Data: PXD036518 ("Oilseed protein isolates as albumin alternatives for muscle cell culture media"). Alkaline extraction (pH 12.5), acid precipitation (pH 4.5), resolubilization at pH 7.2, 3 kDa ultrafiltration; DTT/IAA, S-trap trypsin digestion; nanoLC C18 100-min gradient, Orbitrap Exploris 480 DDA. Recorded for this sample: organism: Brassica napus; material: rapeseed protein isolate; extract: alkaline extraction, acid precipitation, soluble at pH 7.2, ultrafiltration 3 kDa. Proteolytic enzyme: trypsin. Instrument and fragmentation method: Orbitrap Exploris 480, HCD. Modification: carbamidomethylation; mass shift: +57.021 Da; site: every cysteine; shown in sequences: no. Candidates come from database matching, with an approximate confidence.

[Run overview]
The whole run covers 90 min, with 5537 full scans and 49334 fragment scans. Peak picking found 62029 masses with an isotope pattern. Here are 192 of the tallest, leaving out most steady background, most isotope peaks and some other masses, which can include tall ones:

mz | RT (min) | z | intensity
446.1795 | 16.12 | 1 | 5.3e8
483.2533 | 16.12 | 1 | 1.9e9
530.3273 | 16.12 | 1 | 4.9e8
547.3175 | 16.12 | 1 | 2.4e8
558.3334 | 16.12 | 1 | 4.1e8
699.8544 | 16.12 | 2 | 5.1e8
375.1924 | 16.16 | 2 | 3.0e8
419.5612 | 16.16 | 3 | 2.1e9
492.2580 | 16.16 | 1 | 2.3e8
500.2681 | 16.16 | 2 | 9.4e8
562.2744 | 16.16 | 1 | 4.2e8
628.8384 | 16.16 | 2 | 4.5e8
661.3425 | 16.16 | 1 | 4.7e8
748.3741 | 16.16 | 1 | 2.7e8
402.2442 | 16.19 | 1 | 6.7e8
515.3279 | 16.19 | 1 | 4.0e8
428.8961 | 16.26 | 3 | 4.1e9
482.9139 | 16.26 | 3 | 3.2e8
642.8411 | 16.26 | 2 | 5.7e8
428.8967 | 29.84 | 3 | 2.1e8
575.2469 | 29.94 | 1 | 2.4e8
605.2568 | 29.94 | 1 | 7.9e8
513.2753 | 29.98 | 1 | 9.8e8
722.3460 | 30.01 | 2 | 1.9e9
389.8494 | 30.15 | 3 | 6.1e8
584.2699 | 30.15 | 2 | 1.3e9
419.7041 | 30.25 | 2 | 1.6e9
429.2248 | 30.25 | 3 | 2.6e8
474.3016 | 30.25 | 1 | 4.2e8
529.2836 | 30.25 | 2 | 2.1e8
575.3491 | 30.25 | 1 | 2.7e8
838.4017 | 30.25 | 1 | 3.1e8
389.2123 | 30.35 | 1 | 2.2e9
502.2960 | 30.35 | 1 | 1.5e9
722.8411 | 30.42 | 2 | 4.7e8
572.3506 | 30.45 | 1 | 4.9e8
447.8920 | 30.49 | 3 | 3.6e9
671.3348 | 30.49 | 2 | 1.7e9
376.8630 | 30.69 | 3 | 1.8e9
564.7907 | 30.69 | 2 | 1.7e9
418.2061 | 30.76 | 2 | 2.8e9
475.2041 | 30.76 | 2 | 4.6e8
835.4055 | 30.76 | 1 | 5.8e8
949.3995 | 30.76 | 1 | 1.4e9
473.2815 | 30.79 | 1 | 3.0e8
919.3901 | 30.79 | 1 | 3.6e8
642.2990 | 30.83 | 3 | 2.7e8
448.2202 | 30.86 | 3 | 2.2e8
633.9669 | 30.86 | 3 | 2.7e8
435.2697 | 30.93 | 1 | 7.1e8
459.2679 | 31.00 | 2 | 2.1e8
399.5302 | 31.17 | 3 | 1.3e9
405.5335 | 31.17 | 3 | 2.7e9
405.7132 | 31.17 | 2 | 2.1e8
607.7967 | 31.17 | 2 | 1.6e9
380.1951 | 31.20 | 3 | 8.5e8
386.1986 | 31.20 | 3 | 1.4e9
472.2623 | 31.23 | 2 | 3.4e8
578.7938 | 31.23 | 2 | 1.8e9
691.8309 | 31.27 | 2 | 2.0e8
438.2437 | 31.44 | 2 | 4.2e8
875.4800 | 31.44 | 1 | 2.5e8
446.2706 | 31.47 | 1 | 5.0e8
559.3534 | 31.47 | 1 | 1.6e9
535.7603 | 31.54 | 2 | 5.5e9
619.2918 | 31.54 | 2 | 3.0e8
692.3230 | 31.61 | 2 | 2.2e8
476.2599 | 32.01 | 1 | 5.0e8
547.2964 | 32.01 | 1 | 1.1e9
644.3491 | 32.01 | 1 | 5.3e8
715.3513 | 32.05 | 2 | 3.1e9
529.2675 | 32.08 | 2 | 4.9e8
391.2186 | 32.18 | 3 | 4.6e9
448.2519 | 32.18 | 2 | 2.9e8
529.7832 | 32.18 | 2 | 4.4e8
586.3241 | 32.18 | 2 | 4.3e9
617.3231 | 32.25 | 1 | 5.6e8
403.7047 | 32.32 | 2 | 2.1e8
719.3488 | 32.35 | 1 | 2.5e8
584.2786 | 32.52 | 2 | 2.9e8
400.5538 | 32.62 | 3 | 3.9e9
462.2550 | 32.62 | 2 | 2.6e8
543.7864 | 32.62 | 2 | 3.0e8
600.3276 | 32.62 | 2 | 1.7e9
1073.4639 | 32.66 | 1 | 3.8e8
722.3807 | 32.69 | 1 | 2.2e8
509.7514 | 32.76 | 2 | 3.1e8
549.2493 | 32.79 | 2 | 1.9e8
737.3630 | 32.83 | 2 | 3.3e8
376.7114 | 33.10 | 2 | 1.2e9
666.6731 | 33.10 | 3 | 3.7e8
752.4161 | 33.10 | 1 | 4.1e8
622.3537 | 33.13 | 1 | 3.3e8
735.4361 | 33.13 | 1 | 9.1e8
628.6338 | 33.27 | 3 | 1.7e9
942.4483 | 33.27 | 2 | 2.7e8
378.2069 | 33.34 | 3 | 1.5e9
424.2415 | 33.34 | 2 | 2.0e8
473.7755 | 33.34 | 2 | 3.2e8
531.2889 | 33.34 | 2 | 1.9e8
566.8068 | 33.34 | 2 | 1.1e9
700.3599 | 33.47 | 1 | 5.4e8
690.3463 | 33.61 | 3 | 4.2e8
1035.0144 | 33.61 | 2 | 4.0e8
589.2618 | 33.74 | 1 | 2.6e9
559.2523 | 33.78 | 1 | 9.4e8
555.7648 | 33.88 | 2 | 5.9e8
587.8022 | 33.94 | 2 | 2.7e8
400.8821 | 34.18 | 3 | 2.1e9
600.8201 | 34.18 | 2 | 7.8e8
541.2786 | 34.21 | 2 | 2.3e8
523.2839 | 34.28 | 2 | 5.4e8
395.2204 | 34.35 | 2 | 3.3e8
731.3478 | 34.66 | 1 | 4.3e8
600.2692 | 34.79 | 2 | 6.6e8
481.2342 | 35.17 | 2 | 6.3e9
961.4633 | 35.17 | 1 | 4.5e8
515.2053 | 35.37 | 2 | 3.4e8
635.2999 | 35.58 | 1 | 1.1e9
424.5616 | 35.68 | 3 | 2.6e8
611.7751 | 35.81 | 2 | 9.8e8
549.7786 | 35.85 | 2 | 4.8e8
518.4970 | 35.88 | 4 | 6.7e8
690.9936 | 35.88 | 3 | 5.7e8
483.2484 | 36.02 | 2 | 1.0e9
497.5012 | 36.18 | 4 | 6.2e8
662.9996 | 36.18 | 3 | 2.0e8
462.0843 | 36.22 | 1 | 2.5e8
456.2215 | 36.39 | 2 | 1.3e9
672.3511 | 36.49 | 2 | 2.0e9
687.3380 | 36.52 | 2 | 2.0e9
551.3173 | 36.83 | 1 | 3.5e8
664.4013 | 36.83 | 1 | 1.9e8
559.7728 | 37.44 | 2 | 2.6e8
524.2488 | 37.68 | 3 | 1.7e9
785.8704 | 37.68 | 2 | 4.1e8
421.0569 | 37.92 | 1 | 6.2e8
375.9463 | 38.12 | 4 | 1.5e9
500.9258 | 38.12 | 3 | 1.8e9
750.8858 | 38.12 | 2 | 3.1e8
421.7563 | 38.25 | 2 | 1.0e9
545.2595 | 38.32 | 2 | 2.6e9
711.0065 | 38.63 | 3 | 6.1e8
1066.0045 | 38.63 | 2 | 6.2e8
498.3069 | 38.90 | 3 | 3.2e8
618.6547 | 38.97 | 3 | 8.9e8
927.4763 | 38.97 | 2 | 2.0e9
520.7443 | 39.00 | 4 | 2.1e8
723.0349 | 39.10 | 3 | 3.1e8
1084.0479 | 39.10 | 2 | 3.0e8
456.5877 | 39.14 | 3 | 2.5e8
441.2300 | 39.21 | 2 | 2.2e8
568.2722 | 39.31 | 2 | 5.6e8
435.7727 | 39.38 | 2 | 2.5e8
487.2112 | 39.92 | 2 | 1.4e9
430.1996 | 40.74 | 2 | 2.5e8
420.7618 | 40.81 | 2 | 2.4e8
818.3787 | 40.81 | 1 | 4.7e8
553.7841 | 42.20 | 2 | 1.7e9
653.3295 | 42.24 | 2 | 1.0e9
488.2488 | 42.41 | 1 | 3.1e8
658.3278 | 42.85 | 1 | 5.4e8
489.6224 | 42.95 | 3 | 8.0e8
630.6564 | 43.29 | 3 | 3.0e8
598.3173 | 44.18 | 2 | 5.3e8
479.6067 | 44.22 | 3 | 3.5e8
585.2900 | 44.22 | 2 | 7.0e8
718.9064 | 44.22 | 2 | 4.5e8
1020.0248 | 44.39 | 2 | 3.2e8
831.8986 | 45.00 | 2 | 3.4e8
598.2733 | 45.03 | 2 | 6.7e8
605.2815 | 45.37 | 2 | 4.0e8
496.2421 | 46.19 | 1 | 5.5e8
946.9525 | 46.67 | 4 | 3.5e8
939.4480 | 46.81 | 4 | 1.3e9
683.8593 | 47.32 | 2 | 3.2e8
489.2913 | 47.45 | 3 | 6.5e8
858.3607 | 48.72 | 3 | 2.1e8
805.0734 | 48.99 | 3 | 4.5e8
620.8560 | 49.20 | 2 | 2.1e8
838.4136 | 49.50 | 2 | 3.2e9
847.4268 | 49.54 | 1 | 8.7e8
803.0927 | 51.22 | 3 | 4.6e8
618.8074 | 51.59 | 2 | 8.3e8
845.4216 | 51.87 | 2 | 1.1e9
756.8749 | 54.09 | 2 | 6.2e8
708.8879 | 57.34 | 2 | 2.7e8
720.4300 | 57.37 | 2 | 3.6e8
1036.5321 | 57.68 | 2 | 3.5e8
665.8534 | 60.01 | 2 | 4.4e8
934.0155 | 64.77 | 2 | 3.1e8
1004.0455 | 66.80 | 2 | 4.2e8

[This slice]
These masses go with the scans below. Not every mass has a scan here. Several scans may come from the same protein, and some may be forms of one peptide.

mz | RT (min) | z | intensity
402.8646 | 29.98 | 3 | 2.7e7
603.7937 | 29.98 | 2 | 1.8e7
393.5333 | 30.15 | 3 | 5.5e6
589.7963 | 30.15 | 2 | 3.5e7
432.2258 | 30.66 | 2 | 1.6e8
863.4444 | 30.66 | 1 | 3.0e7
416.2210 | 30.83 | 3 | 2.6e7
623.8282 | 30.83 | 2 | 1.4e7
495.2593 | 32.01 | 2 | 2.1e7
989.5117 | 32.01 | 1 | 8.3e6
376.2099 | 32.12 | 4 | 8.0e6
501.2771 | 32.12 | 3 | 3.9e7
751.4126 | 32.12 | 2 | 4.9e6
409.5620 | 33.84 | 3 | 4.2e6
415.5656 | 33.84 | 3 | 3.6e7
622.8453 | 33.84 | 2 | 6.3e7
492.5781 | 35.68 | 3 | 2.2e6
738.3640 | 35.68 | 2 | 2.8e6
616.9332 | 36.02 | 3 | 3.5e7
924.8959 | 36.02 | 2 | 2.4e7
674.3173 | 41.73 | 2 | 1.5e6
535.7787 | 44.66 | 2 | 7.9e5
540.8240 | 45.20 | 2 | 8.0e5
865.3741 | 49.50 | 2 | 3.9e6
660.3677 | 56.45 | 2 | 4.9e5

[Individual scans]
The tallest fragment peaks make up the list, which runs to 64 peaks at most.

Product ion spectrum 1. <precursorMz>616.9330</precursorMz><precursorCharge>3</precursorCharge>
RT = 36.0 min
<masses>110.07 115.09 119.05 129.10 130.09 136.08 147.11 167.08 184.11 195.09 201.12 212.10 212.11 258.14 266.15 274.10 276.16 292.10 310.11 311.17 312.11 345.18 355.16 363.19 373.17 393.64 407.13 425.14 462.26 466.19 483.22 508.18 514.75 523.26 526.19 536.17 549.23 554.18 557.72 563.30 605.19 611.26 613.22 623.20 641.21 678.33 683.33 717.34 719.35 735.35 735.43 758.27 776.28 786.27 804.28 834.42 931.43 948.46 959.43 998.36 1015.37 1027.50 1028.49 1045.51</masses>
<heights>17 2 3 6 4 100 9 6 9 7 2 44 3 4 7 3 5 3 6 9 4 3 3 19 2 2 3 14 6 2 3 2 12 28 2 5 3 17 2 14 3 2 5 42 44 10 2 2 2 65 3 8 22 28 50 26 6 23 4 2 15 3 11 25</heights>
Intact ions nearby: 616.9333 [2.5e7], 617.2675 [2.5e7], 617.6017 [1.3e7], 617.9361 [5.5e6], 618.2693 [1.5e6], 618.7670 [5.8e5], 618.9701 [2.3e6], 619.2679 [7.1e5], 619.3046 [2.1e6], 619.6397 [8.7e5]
Fragment ions:
imm. H: 110.07
y1-H2O: 129.10
y1-NH3: 130.09
imm. Y: 136.08
y1: 147.11
int(PN-CO): 184.11
b2: 195.09
int(TV): 201.12
int(PN): 212.10
y2-H2O: 258.14
int(GDT): 274.10
y2: 276.16
b3-H2O: 292.10
b3: 310.11
int(PNV): 311.17
b6-H2O^2: 312.11
y3-H2O: 345.18
y3: 363.19
int(VGDT): 373.17
b7-H2O^2: 393.64
b4-H2O: 407.13
b4: 425.14
y4: 462.26
int(PNVGD): 483.22
y10-NH3^2: 514.75
y10^2: 523.26
a5: 526.19
b5-H2O: 536.17
b5: 554.18
b10^2: 557.72
y5: 563.30
p-NH3^3: 611.26
a6: 613.22
b6-H2O: 623.20
b6: 641.21
y6: 678.33
y7-H2O: 717.34
y7: 735.35
a7: 776.28
b7-H2O: 786.27
b7: 804.28
y8: 834.42
y9-NH3: 931.43
y9: 948.46
b9-NH3: 998.36
b9: 1015.37
y10-H2O: 1027.50
y10-NH3: 1028.49
y10: 1045.51
Shortlist: {"HGDDESYPNVGDTVSEK": "very high, 99%"}

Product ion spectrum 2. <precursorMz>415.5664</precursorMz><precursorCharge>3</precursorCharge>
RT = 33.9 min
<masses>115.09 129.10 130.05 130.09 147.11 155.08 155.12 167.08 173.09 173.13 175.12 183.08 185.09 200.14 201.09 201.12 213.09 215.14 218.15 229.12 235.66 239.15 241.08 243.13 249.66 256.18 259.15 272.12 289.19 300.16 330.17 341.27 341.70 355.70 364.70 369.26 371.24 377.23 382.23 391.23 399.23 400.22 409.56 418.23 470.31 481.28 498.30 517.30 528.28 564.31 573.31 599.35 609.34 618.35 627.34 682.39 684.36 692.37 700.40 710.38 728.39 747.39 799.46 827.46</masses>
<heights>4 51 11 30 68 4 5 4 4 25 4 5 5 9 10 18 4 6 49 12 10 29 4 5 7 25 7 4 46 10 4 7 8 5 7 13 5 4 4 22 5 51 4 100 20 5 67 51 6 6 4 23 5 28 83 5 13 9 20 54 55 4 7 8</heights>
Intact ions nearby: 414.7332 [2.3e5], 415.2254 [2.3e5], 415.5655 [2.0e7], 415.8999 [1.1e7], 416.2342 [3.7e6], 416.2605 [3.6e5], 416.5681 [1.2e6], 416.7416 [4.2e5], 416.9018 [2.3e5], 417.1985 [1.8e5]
Fragment ions:
y1-H2O: 129.10
y1-NH3: 130.09
y1: 147.11
int(EA-CO): 173.09
int(EA-H2O): 183.08
y2-H2O: 200.14
int(EA): 201.09
y2-NH3: 201.12
int(LE-CO): 215.14
y2: 218.15
int(VE): 229.12
b2-NH3: 239.15
int(LE): 243.13
b4^2: 249.66
b2: 256.18
y5^2: 259.15
int(EAA): 272.12
y3: 289.19
int(VEA): 300.16
int(ETV): 330.17
a3: 341.27
b6-H2O^2: 355.70
b6^2: 364.70
b3: 369.26
int(RLE): 399.23
y4-H2O: 400.22
p-H2O^3: 409.56
y4: 418.23
a4: 470.31
b4-NH3: 481.28
b4: 498.30
y5: 517.30
int(RLEE): 528.28
y10-H2O^2: 564.31
y10^2: 573.31
a5: 599.35
b5-H2O: 609.34
y6: 618.35
b5: 627.34
a6: 700.40
b6-H2O: 710.38
b6: 728.39
y7: 747.39
a7: 799.46
b7: 827.46
Shortlist: {"VRLEETVEAAK": "very high, 99%"}

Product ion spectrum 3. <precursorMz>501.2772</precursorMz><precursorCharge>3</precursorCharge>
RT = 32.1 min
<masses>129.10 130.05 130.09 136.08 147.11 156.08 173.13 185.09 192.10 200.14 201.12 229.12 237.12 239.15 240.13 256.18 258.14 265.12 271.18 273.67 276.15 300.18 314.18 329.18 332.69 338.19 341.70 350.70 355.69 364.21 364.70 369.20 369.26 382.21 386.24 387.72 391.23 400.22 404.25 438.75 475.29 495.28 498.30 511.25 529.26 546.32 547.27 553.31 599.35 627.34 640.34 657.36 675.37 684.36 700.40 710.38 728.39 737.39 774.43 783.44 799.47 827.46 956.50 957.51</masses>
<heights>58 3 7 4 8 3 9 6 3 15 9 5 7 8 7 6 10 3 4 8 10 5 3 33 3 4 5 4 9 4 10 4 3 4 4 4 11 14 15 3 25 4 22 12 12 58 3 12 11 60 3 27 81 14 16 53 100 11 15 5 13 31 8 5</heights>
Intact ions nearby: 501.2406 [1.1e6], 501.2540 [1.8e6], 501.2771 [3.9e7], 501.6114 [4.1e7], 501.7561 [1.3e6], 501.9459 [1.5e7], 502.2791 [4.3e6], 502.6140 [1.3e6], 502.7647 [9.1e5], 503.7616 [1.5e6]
Relative to scan 2, this peptide measures about 257.13 Da heavier. The peaks in common include that scan's b2, b3, b4, b5, b6, b6^2, b7 and y1. Moved by the same mass, divided by the ion's charge: scan 2's y2 to 475.29 (y4 here), y3 to 546.32 (y5 here), y4 to 675.37 (y6 here), y5 to 774.43 (y7 here), y5^2 to 387.72 (y7^2 here).
Fragment ions:
y1-H2O: 129.10
y1-NH3: 130.09
y1: 147.11
int(TV-CO): 173.13
int(AK): 200.14
int(TV): 201.12
int(VE): 229.12
b2-NH3: 239.15
b2: 256.18
y2-H2O: 258.14
int(AAK): 271.18
y5^2: 273.67
y2: 276.15
b5^2: 314.18
y6-H2O^2: 329.18
y6^2: 338.19
b6-H2O^2: 355.69
b6^2: 364.70
b3: 369.26
y3-H2O: 386.24
y7^2: 387.72
int(EAAK): 400.22
y3: 404.25
y4: 475.29
p-H2O^3: 495.28
b4: 498.30
y5: 546.32
a5: 599.35
b5: 627.34
y6-H2O: 657.36
y6: 675.37
a6: 700.40
b6-H2O: 710.38
b6: 728.39
y7: 774.43
a7: 799.47
b7: 827.46
b8: 956.50
Shortlist: {"VRLEETVEAAKEK": "very high, 99%"}

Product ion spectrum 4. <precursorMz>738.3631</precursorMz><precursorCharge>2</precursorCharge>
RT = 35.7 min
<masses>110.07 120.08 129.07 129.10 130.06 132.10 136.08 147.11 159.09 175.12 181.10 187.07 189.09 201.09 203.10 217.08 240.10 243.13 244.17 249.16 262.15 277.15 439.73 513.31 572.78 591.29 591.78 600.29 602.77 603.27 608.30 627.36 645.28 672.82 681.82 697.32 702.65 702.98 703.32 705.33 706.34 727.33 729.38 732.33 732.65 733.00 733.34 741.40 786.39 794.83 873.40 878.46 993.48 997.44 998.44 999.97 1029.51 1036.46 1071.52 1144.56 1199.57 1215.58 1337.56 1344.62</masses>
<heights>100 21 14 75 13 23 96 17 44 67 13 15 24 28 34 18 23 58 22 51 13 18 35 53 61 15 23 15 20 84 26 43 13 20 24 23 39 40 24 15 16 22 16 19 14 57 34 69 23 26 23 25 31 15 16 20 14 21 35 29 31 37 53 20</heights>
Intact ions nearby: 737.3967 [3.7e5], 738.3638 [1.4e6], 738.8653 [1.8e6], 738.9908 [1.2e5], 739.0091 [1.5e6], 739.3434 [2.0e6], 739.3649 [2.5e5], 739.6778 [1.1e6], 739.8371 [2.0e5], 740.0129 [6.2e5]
Fragment ions:
y1: 132.10
y2-H2O: 243.13
b10^2: 572.78
b11^2: 608.30
b12^2: 672.82
b9: 1029.51
b10: 1144.56
b11: 1215.58
b12: 1344.62
Shortlist: {"KVKDTLNDDDAEL": "high, 90%"}

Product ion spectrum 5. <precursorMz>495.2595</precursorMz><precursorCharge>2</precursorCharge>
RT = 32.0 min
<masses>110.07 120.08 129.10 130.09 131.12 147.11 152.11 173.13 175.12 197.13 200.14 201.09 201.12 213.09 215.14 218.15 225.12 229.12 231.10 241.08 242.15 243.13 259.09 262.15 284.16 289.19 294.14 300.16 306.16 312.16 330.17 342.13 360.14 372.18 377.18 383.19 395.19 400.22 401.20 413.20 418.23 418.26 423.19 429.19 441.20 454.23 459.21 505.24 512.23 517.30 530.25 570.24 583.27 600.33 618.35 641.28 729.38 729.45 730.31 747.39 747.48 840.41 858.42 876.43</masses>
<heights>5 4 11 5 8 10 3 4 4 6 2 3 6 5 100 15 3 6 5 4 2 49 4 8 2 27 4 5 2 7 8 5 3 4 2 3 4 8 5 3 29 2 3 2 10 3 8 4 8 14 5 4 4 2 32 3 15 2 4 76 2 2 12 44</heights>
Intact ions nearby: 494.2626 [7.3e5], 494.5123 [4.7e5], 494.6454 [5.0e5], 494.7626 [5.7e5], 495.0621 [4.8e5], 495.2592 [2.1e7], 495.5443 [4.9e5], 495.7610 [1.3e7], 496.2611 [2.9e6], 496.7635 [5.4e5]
Against scan 2, this peptide measures about 255.17 Da lighter. Recurring here: scan 2's y1, y2, y3, y4, y5, y6 and y7. Shifted by that mass: scan 2's b4 to 243.13 (b2 here), b5 to 372.18 (b3 here).
Fragment ions:
y1-H2O: 129.10
y1-NH3: 130.09
y1: 147.11
y2-H2O: 200.14
int(EA): 201.09
y2-NH3: 201.12
int(ET-H2O): 213.09
a2: 215.14
y2: 218.15
b2-H2O: 225.12
int(VE): 229.12
int(ET): 231.10
int(EE-H2O): 241.08
b2: 243.13
int(EE): 259.09
y3: 289.19
int(VEA): 300.16
int(ETV-H2O): 312.16
int(ETV): 330.17
int(EET-H2O): 342.13
int(EET): 360.14
b3: 372.18
y4-H2O: 400.22
y4-NH3: 401.20
y4: 418.23
int(EETV): 459.21
y5: 517.30
y6-H2O: 600.33
y6: 618.35
y7-H2O: 729.38
y7: 747.39
y8-H2O: 858.42
y8: 876.43
Shortlist: {"LEETVEAAK": "very high, 99%"}

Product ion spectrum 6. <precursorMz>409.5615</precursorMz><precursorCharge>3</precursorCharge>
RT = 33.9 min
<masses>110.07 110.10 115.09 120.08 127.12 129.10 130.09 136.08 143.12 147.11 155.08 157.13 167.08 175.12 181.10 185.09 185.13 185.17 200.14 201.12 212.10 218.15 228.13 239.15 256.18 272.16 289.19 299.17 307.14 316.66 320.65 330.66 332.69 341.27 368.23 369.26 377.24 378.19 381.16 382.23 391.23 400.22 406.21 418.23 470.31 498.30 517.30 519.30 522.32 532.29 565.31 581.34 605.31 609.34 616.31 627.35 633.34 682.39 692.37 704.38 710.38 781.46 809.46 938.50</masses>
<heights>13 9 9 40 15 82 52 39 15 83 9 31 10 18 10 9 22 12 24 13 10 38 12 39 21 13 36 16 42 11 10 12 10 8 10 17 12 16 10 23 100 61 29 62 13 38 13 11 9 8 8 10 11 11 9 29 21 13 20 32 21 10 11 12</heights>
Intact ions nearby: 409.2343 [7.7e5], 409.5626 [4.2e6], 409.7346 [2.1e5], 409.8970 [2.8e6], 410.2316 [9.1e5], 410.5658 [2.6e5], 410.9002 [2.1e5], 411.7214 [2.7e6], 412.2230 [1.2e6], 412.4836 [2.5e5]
Compared with scan 2, this peptide measures about 18.01 Da lighter. The peaks in common include that scan's b3, b4, b5, y1, y2, y3, y4 and y5. Moved by the same mass: scan 2's b6 to 710.38, b7 to 809.46.
Fragment ions:
b2-NH3^2: 120.08
y1-H2O: 129.10
y1-NH3: 130.09
y1: 147.11
y2-H2O: 200.14
y2-NH3: 201.12
y2: 218.15
b2-NH3: 239.15
b2: 256.18
y3-NH3: 272.16
y3: 289.19
a3: 341.27
b3: 369.26
y4-H2O: 400.22
y4: 418.23
a4: 470.31
b4: 498.30
y5: 517.30
b5-H2O: 609.34
b5: 627.35
a6: 682.39
b6-H2O: 692.37
b6: 710.38
a7: 781.46
b7: 809.46
b8: 938.50
Shortlist: {"VRLEET[-18.0106]VEAAK": "moderate, 80%", "VRLEE[-18.0106]TVEAAK": "very low, 10%"}

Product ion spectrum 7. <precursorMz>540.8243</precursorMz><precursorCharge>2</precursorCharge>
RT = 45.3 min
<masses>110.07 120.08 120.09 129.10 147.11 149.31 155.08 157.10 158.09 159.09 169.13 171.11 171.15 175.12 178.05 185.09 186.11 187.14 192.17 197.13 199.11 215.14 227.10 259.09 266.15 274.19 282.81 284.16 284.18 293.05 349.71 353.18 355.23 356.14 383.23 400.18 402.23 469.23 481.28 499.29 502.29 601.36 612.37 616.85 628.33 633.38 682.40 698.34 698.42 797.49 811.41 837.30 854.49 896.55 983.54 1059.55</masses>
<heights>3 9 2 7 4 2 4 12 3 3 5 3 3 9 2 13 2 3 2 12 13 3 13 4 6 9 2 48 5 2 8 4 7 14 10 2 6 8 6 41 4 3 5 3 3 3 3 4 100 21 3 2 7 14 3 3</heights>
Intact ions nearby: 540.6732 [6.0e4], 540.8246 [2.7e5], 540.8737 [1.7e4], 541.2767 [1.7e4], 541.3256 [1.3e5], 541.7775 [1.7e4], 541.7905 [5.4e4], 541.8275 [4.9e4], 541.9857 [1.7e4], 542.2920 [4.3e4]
Fragment ions:
a2: 157.10
y1-NH3: 158.09
int(PV-CO): 169.13
y1: 175.12
b2: 185.09
int(PV): 197.13
b3-H2O: 266.15
y2: 274.19
b3: 284.16
y6^2: 349.71
a4: 355.23
b4: 383.23
y4: 502.29
y5: 601.36
y6: 698.42
y7: 797.49
y8: 896.55
Shortlist: {"SPVVPVVEVR": "very high, 99%"}

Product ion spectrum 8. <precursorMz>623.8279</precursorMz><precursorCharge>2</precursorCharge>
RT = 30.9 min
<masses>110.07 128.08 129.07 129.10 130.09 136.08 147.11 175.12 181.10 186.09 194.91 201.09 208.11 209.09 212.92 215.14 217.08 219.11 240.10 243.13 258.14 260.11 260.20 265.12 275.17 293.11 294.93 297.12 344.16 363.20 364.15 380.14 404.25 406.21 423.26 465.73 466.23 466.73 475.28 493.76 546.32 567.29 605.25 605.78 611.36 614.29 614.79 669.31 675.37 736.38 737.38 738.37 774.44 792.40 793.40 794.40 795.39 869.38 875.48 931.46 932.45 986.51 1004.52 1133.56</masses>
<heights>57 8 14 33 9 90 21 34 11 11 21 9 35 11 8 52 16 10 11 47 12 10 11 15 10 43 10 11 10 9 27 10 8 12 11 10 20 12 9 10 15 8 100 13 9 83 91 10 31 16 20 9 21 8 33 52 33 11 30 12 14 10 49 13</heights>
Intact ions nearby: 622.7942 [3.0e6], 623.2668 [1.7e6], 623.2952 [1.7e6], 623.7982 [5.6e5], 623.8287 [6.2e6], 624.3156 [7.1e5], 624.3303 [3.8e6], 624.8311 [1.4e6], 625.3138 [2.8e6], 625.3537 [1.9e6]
Against scan 3, the neutral mass is about 255.17 Da lighter. The peaks in common include that scan's y1, y3, y4, y5, y6 and y7. Shifted by that mass: scan 3's b4 to 243.13 (b2 here).
Fragment ions:
y1-H2O: 129.10
y1-NH3: 130.09
y1: 147.11
a2: 215.14
b2: 243.13
y2-H2O: 258.14
y3: 404.25
y4: 475.28
y9-H2O^2: 493.76
y5: 546.32
y10^2: 567.29
y6: 675.37
y7: 774.44
y8: 875.48
y9-H2O: 986.51
y9: 1004.52
y10: 1133.56
Shortlist: {"LEETVEAAKEK": "very high, 99%"}

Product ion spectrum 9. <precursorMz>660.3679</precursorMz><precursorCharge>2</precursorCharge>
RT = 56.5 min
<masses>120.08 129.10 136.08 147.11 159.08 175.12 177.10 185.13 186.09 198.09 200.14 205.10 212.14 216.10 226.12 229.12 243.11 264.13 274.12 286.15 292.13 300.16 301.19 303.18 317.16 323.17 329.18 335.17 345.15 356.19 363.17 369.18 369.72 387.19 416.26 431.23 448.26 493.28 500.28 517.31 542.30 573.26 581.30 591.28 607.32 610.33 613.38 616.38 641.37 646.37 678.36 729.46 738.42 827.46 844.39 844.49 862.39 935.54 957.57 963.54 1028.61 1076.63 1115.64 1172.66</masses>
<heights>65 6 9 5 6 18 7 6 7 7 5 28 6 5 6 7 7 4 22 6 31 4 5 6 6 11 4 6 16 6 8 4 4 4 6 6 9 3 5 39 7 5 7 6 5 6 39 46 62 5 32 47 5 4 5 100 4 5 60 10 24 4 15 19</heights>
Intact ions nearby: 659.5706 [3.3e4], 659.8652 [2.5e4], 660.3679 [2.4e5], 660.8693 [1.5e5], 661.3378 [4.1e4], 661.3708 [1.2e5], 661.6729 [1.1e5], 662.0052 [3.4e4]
Fragment ions:
imm. F: 120.08
int(SA): 159.08
y1: 175.12
a2: 177.10
int(AL): 185.13
int(GSA-H2O): 198.09
b2: 205.10
int(GSA): 216.10
int(LD): 229.12
a3: 264.13
b3-H2O: 274.12
y2-NH3: 286.15
b3: 292.13
int(ALD): 300.16
y2: 303.18
int(GSAL): 329.18
a4: 335.17
b4-H2O: 345.15
b4: 363.17
int(SALD): 387.19
y3: 416.26
y4-NH3: 500.28
y4: 517.31
b6-H2O: 573.26
b6: 591.28
y5: 616.38
y6: 729.46
y7-NH3: 827.46
y7: 844.49
y8: 957.57
y9: 1028.61
y10: 1115.64
y11: 1172.66
Shortlist: {"FGSALDLVTLQR": "very high, 99%"}

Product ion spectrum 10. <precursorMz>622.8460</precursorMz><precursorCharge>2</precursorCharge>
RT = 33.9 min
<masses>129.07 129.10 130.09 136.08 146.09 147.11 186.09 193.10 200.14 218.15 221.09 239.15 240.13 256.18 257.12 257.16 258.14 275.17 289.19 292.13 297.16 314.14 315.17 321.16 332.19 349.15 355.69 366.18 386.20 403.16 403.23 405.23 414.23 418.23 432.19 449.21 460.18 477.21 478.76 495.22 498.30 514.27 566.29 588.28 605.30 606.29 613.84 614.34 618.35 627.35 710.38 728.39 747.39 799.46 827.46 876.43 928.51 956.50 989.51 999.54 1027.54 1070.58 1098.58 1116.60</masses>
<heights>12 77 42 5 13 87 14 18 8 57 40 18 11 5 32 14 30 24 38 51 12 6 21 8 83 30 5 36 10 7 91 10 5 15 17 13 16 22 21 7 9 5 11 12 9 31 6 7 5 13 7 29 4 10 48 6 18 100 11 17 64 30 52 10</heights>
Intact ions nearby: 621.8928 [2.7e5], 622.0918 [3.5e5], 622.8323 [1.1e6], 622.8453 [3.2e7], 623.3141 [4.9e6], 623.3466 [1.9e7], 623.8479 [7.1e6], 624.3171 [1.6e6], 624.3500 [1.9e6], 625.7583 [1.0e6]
Same neutral mass as scan 2, at another charge and at about the same time. Recurring here: that scan's b6, b7, y1, y2, y3, y4, y6 and y7.
Fragment ions:
y1-H2O: 129.10
y1-NH3: 130.09
y1: 147.11
y2-H2O: 200.14
y2: 218.15
b2-NH3: 239.15
b2: 256.18
y3: 289.19
b6-H2O^2: 355.69
b7-H2O^2: 405.23
b7^2: 414.23
y4: 418.23
b8^2: 478.76
b4: 498.30
b9^2: 514.27
p-H2O^2: 613.84
p-NH3^2: 614.34
y6: 618.35
b5: 627.35
b6-H2O: 710.38
b6: 728.39
y7: 747.39
a7: 799.46
b7: 827.46
y8: 876.43
a8: 928.51
b8: 956.50
y9: 989.51
a9: 999.54
b9: 1027.54
a10: 1070.58
b10: 1098.58
Shortlist: {"VRLEETVEAAK": "very high, 99%"}

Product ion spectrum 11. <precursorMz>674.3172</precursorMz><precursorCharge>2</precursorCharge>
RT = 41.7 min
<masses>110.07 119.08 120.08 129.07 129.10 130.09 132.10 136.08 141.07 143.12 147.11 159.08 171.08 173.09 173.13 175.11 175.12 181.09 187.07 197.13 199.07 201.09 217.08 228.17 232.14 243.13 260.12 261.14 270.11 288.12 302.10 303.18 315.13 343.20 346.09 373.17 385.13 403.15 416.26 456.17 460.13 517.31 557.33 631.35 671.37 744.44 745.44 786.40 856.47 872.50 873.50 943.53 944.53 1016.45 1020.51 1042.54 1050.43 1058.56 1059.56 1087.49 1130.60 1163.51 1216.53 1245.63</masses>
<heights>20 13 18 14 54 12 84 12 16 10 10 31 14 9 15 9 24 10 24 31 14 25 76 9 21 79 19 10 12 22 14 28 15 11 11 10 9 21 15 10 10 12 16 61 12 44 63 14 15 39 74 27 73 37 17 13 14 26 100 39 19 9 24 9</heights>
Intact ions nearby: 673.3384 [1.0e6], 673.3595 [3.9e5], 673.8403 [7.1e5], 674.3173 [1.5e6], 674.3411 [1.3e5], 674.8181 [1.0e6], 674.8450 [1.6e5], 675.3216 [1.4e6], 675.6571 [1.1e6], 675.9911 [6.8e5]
Relative to scan 4, this peptide measures about 128.09 Da lighter. Recurring here: scan 4's y1. Moved by the same mass: scan 4's b10 to 1016.45 (b9 here), b11 to 1087.49 (b10 here), b12 to 1216.53 (b11 here).
Fragment ions:
y1: 132.10
b2: 228.17
y2-H2O: 243.13
y2: 261.14
int(DDA): 302.10
b3: 343.20
int(DDD): 346.09
int(NDDD): 460.13
b5: 557.33
b6: 671.37
b7: 786.40
b9: 1016.45
b10: 1087.49
b11: 1216.53
Shortlist: {"VKDTLNDDDAEL": "very high, 99%"}

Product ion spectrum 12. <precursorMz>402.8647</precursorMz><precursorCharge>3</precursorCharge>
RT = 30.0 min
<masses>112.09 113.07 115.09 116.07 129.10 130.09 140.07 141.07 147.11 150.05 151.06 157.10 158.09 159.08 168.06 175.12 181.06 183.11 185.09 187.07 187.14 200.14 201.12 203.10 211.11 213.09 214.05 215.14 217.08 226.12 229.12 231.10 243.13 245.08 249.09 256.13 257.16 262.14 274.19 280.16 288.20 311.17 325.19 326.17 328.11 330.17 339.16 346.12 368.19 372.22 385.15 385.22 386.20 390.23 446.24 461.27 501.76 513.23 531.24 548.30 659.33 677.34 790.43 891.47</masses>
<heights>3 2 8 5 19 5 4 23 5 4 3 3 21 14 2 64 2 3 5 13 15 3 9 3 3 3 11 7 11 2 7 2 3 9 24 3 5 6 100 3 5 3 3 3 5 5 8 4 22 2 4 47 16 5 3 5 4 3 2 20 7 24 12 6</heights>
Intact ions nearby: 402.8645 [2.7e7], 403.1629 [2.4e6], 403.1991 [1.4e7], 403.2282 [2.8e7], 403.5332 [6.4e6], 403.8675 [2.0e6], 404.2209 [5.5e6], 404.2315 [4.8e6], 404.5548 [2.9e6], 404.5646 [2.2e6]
Fragment ions:
y1-H2O: 129.10
y1-NH3: 130.09
y1: 147.11
a2: 159.08
b2: 187.07
y2: 262.14
int(DET-H2O): 328.11
y6-H2O^2: 330.17
int(DET): 346.12
y3-H2O: 372.22
y3: 390.23
y8^2: 446.24
y4: 461.27
y9-H2O^2: 501.76
y5: 548.30
y6-H2O: 659.33
y6: 677.34
y7: 790.43
y8: 891.47
Shortlist: {"ADETLESAKDK": "very high, 99%"}

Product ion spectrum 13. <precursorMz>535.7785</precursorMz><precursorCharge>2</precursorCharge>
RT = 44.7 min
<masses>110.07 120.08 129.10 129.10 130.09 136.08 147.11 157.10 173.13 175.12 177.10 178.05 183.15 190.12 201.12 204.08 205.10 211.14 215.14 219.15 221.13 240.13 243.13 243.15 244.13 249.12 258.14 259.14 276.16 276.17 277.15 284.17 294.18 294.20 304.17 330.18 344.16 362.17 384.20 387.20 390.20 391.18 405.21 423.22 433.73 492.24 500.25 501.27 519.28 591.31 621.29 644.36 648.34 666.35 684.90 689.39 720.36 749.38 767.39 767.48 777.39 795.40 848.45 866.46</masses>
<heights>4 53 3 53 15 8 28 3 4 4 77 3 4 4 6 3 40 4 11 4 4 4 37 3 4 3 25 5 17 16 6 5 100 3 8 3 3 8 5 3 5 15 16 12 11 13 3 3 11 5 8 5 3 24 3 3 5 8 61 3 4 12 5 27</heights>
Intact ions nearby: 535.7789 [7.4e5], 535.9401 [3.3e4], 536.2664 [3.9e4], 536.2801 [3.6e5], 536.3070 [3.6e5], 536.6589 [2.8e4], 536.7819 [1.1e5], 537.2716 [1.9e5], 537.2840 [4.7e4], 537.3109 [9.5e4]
Fragment ions:
imm. F: 120.08
y1-H2O: 129.10
y1-NH3: 130.09
y1: 147.11
y2-H2O: 258.14
b2-NH3: 259.14
y2: 276.16
b2: 276.17
y3-H2O: 405.21
y3: 423.22
b5: 591.31
b6: 648.34
b7-H2O: 777.39
b7: 795.40
Shortlist: {"KFLSDGFEK": "moderate, 75%"}

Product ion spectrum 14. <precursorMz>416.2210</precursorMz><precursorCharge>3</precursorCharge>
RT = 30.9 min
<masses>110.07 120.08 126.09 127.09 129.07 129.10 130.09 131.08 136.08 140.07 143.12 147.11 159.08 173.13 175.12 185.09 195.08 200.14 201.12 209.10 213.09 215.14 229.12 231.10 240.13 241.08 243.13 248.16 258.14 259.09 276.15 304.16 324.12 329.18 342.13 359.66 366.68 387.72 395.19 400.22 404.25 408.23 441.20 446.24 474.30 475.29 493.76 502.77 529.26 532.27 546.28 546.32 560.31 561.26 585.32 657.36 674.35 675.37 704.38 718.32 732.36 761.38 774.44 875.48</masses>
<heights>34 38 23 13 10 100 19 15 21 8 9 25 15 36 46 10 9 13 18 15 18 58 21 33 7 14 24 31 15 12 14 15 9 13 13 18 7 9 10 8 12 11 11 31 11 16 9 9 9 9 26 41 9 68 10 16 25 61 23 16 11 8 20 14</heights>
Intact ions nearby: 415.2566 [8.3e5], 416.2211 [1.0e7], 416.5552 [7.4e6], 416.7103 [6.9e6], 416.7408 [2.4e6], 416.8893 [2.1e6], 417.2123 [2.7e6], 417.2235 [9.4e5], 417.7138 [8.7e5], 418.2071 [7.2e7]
The same neutral mass as scan 8, in a different charge state and at about the same time. Shared peaks include that scan's b2, y1, y3, y4, y5, y6, y7 and y8.
Fragment ions:
y1-H2O: 129.10
y1-NH3: 130.09
y1: 147.11
a2: 215.14
b2: 243.13
y2-H2O: 258.14
y2: 276.15
y6-H2O^2: 329.18
y7^2: 387.72
int(EAAK): 400.22
y3: 404.25
y4: 475.29
y9-H2O^2: 493.76
y9^2: 502.77
y5: 546.32
y6-H2O: 657.36
y6: 675.37
y7: 774.44
y8: 875.48
Shortlist: {"LEETVEAAKEK": "very high, 99%"}

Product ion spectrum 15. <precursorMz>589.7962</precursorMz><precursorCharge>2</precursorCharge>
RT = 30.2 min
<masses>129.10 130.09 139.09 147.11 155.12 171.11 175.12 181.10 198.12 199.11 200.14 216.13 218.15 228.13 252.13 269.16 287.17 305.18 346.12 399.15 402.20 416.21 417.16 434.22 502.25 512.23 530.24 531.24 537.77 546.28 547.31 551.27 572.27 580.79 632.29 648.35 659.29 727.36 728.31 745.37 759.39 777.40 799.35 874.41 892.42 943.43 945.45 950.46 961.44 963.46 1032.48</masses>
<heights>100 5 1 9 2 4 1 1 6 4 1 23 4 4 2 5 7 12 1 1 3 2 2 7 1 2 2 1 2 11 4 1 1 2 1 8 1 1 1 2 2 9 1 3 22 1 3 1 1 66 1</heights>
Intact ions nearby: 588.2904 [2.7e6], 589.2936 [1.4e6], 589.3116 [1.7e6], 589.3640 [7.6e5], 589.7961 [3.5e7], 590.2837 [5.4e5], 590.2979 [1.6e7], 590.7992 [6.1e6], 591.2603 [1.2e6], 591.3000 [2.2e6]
Fragment ions:
y1-H2O: 129.10
y1-NH3: 130.09
y1: 147.11
b2-H2O: 198.12
b2-NH3: 199.11
y2-H2O: 200.14
b2: 216.13
y2: 218.15
b3-H2O: 269.16
b3: 287.17
y3: 305.18
int(DET): 346.12
b4: 402.20
y4-H2O: 416.21
int(ADET): 417.16
y4: 434.22
b5: 531.24
y10-NH3^2: 537.77
y10^2: 546.28
y5: 547.31
p-H2O^2: 580.79
b6: 632.29
y6: 648.35
b7-H2O: 727.36
b7: 745.37
y7-H2O: 759.39
y7: 777.40
b8: 874.41
y8: 892.42
b9-H2O: 943.43
y9-H2O: 945.45
b9: 961.44
y9: 963.46
b10: 1032.48
Shortlist: {"SKADETLESAK": "very high, 99%"}

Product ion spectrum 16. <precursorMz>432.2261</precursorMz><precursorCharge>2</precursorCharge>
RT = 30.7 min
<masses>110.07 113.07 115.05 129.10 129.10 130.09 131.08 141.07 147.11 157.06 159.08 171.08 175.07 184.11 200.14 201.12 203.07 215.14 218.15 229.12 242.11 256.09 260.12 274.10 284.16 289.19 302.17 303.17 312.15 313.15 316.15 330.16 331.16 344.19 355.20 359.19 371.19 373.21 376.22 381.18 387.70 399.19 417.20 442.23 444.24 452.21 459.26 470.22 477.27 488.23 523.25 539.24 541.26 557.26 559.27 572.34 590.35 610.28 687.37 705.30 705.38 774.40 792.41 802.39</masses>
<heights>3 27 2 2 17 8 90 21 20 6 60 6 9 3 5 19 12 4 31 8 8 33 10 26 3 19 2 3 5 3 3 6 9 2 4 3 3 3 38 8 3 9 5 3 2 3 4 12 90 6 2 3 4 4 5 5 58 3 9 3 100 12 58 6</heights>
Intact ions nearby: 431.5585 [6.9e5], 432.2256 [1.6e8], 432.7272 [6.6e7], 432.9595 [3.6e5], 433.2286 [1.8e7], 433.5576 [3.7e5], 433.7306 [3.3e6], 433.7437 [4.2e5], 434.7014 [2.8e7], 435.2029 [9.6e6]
Fragment ions:
y1-H2O: 129.10
y1-NH3: 130.09
a2: 131.08
b2-H2O: 141.07
y1: 147.11
b2: 159.08
int(SD-CO): 175.07
y2-H2O: 200.14
y2-NH3: 201.12
int(SD): 203.07
int(LT): 215.14
y2: 218.15
int(DL): 229.12
int(TSA-H2O): 242.11
b3-H2O: 256.09
int(TSA): 260.12
b3: 274.10
int(LTS-H2O): 284.16
y3: 289.19
int(LTS): 302.17
int(DLT-H2O): 312.15
int(SDL): 316.15
int(DLT): 330.16
int(TSAA): 331.16
y7-H2O^2: 344.19
y4-NH3: 359.19
int(LTSA): 373.21
y4: 376.22
y8-H2O^2: 387.70
int(SDLT): 417.20
y5-H2O: 459.26
b5-H2O: 470.22
y5: 477.27
b5: 488.23
b6-H2O: 557.26
y6-H2O: 572.34
y6: 590.35
y7-H2O: 687.37
y7: 705.38
y8-H2O: 774.40
y8: 792.41
Shortlist: {"ASDLTSAAK": "very high, 99%"}

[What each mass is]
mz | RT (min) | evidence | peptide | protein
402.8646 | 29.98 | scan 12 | ADETLESAKDK | hypothetical protein (A0A816LR41)
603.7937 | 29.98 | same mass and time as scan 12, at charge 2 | ADETLESAKDK | hypothetical protein (A0A816LR41)
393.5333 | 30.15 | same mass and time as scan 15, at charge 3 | SKADETLESAK | hypothetical protein (A0A816LR41)
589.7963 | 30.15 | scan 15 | SKADETLESAK | hypothetical protein (A0A816LR41)
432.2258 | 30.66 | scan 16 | ASDLTSAAK | hypothetical protein (A0A816LR41)
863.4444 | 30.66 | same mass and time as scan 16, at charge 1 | ASDLTSAAK | hypothetical protein (A0A816LR41)
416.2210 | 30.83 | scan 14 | LEETVEAAKEK | hypothetical protein (A0A816LR41)
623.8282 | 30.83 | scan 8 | LEETVEAAKEK | hypothetical protein (A0A816LR41)
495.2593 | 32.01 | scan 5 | LEETVEAAK | hypothetical protein (A0A816LR41)
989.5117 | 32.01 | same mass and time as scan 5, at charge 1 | LEETVEAAK | hypothetical protein (A0A816LR41)
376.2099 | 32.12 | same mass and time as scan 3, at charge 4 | VRLEETVEAAKEK | hypothetical protein (A0A816LR41)
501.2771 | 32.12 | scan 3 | VRLEETVEAAKEK | hypothetical protein (A0A816LR41)
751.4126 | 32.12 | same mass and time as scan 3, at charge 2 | VRLEETVEAAKEK | hypothetical protein (A0A816LR41)
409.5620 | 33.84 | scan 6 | VRLEET[-18.0106]VEAAK (site uncertain) | hypothetical protein (A0A816LR41)
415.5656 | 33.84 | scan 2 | VRLEETVEAAK | hypothetical protein (A0A816LR41)
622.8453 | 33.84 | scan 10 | VRLEETVEAAK | hypothetical protein (A0A816LR41)
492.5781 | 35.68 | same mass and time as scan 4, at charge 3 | KVKDTLNDDDAEL | hypothetical protein (A0A816LR41)
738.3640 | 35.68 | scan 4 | KVKDTLNDDDAEL | hypothetical protein (A0A816LR41)
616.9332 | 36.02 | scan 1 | HGDDESYPNVGDTVSEK | hypothetical protein (A0A816LR41)
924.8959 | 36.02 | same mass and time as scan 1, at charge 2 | HGDDESYPNVGDTVSEK | hypothetical protein (A0A816LR41)
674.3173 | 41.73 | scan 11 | VKDTLNDDDAEL | hypothetical protein (A0A816LR41)
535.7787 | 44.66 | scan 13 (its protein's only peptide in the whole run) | KFLSDGFEK (uncertain) | Clp R domain-containing protein (A0A0R0GLH9), if the peptide is right (rests on one peptide)
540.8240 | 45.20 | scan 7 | SPVVPVVEVR | Heat shock 70 kDa protein 8 (A0ABQ8D8A2)
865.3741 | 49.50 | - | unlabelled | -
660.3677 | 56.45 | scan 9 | FGSALDLVTLQR | Heat shock 70 kDa protein 8 (A0ABQ8D8A2)

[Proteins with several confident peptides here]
- Scans 1, 2, 3, 4, 5, 6, 8, 10, 11, 12, 14, 15 and 16: 10 peptides of hypothetical protein (DARMORV10_C05P48830.1, A0A816LR41). These scans cover residues 163-179, 196-217, 247-259 and 284-296 of its 296 residues.
- Scans 7 and 9: 2 peptides of Heat shock 70 kDa protein 8 (HID58_017859, A0ABQ8D8A2). These scans cover residues 524-533 and 552-563 of its 564 residues.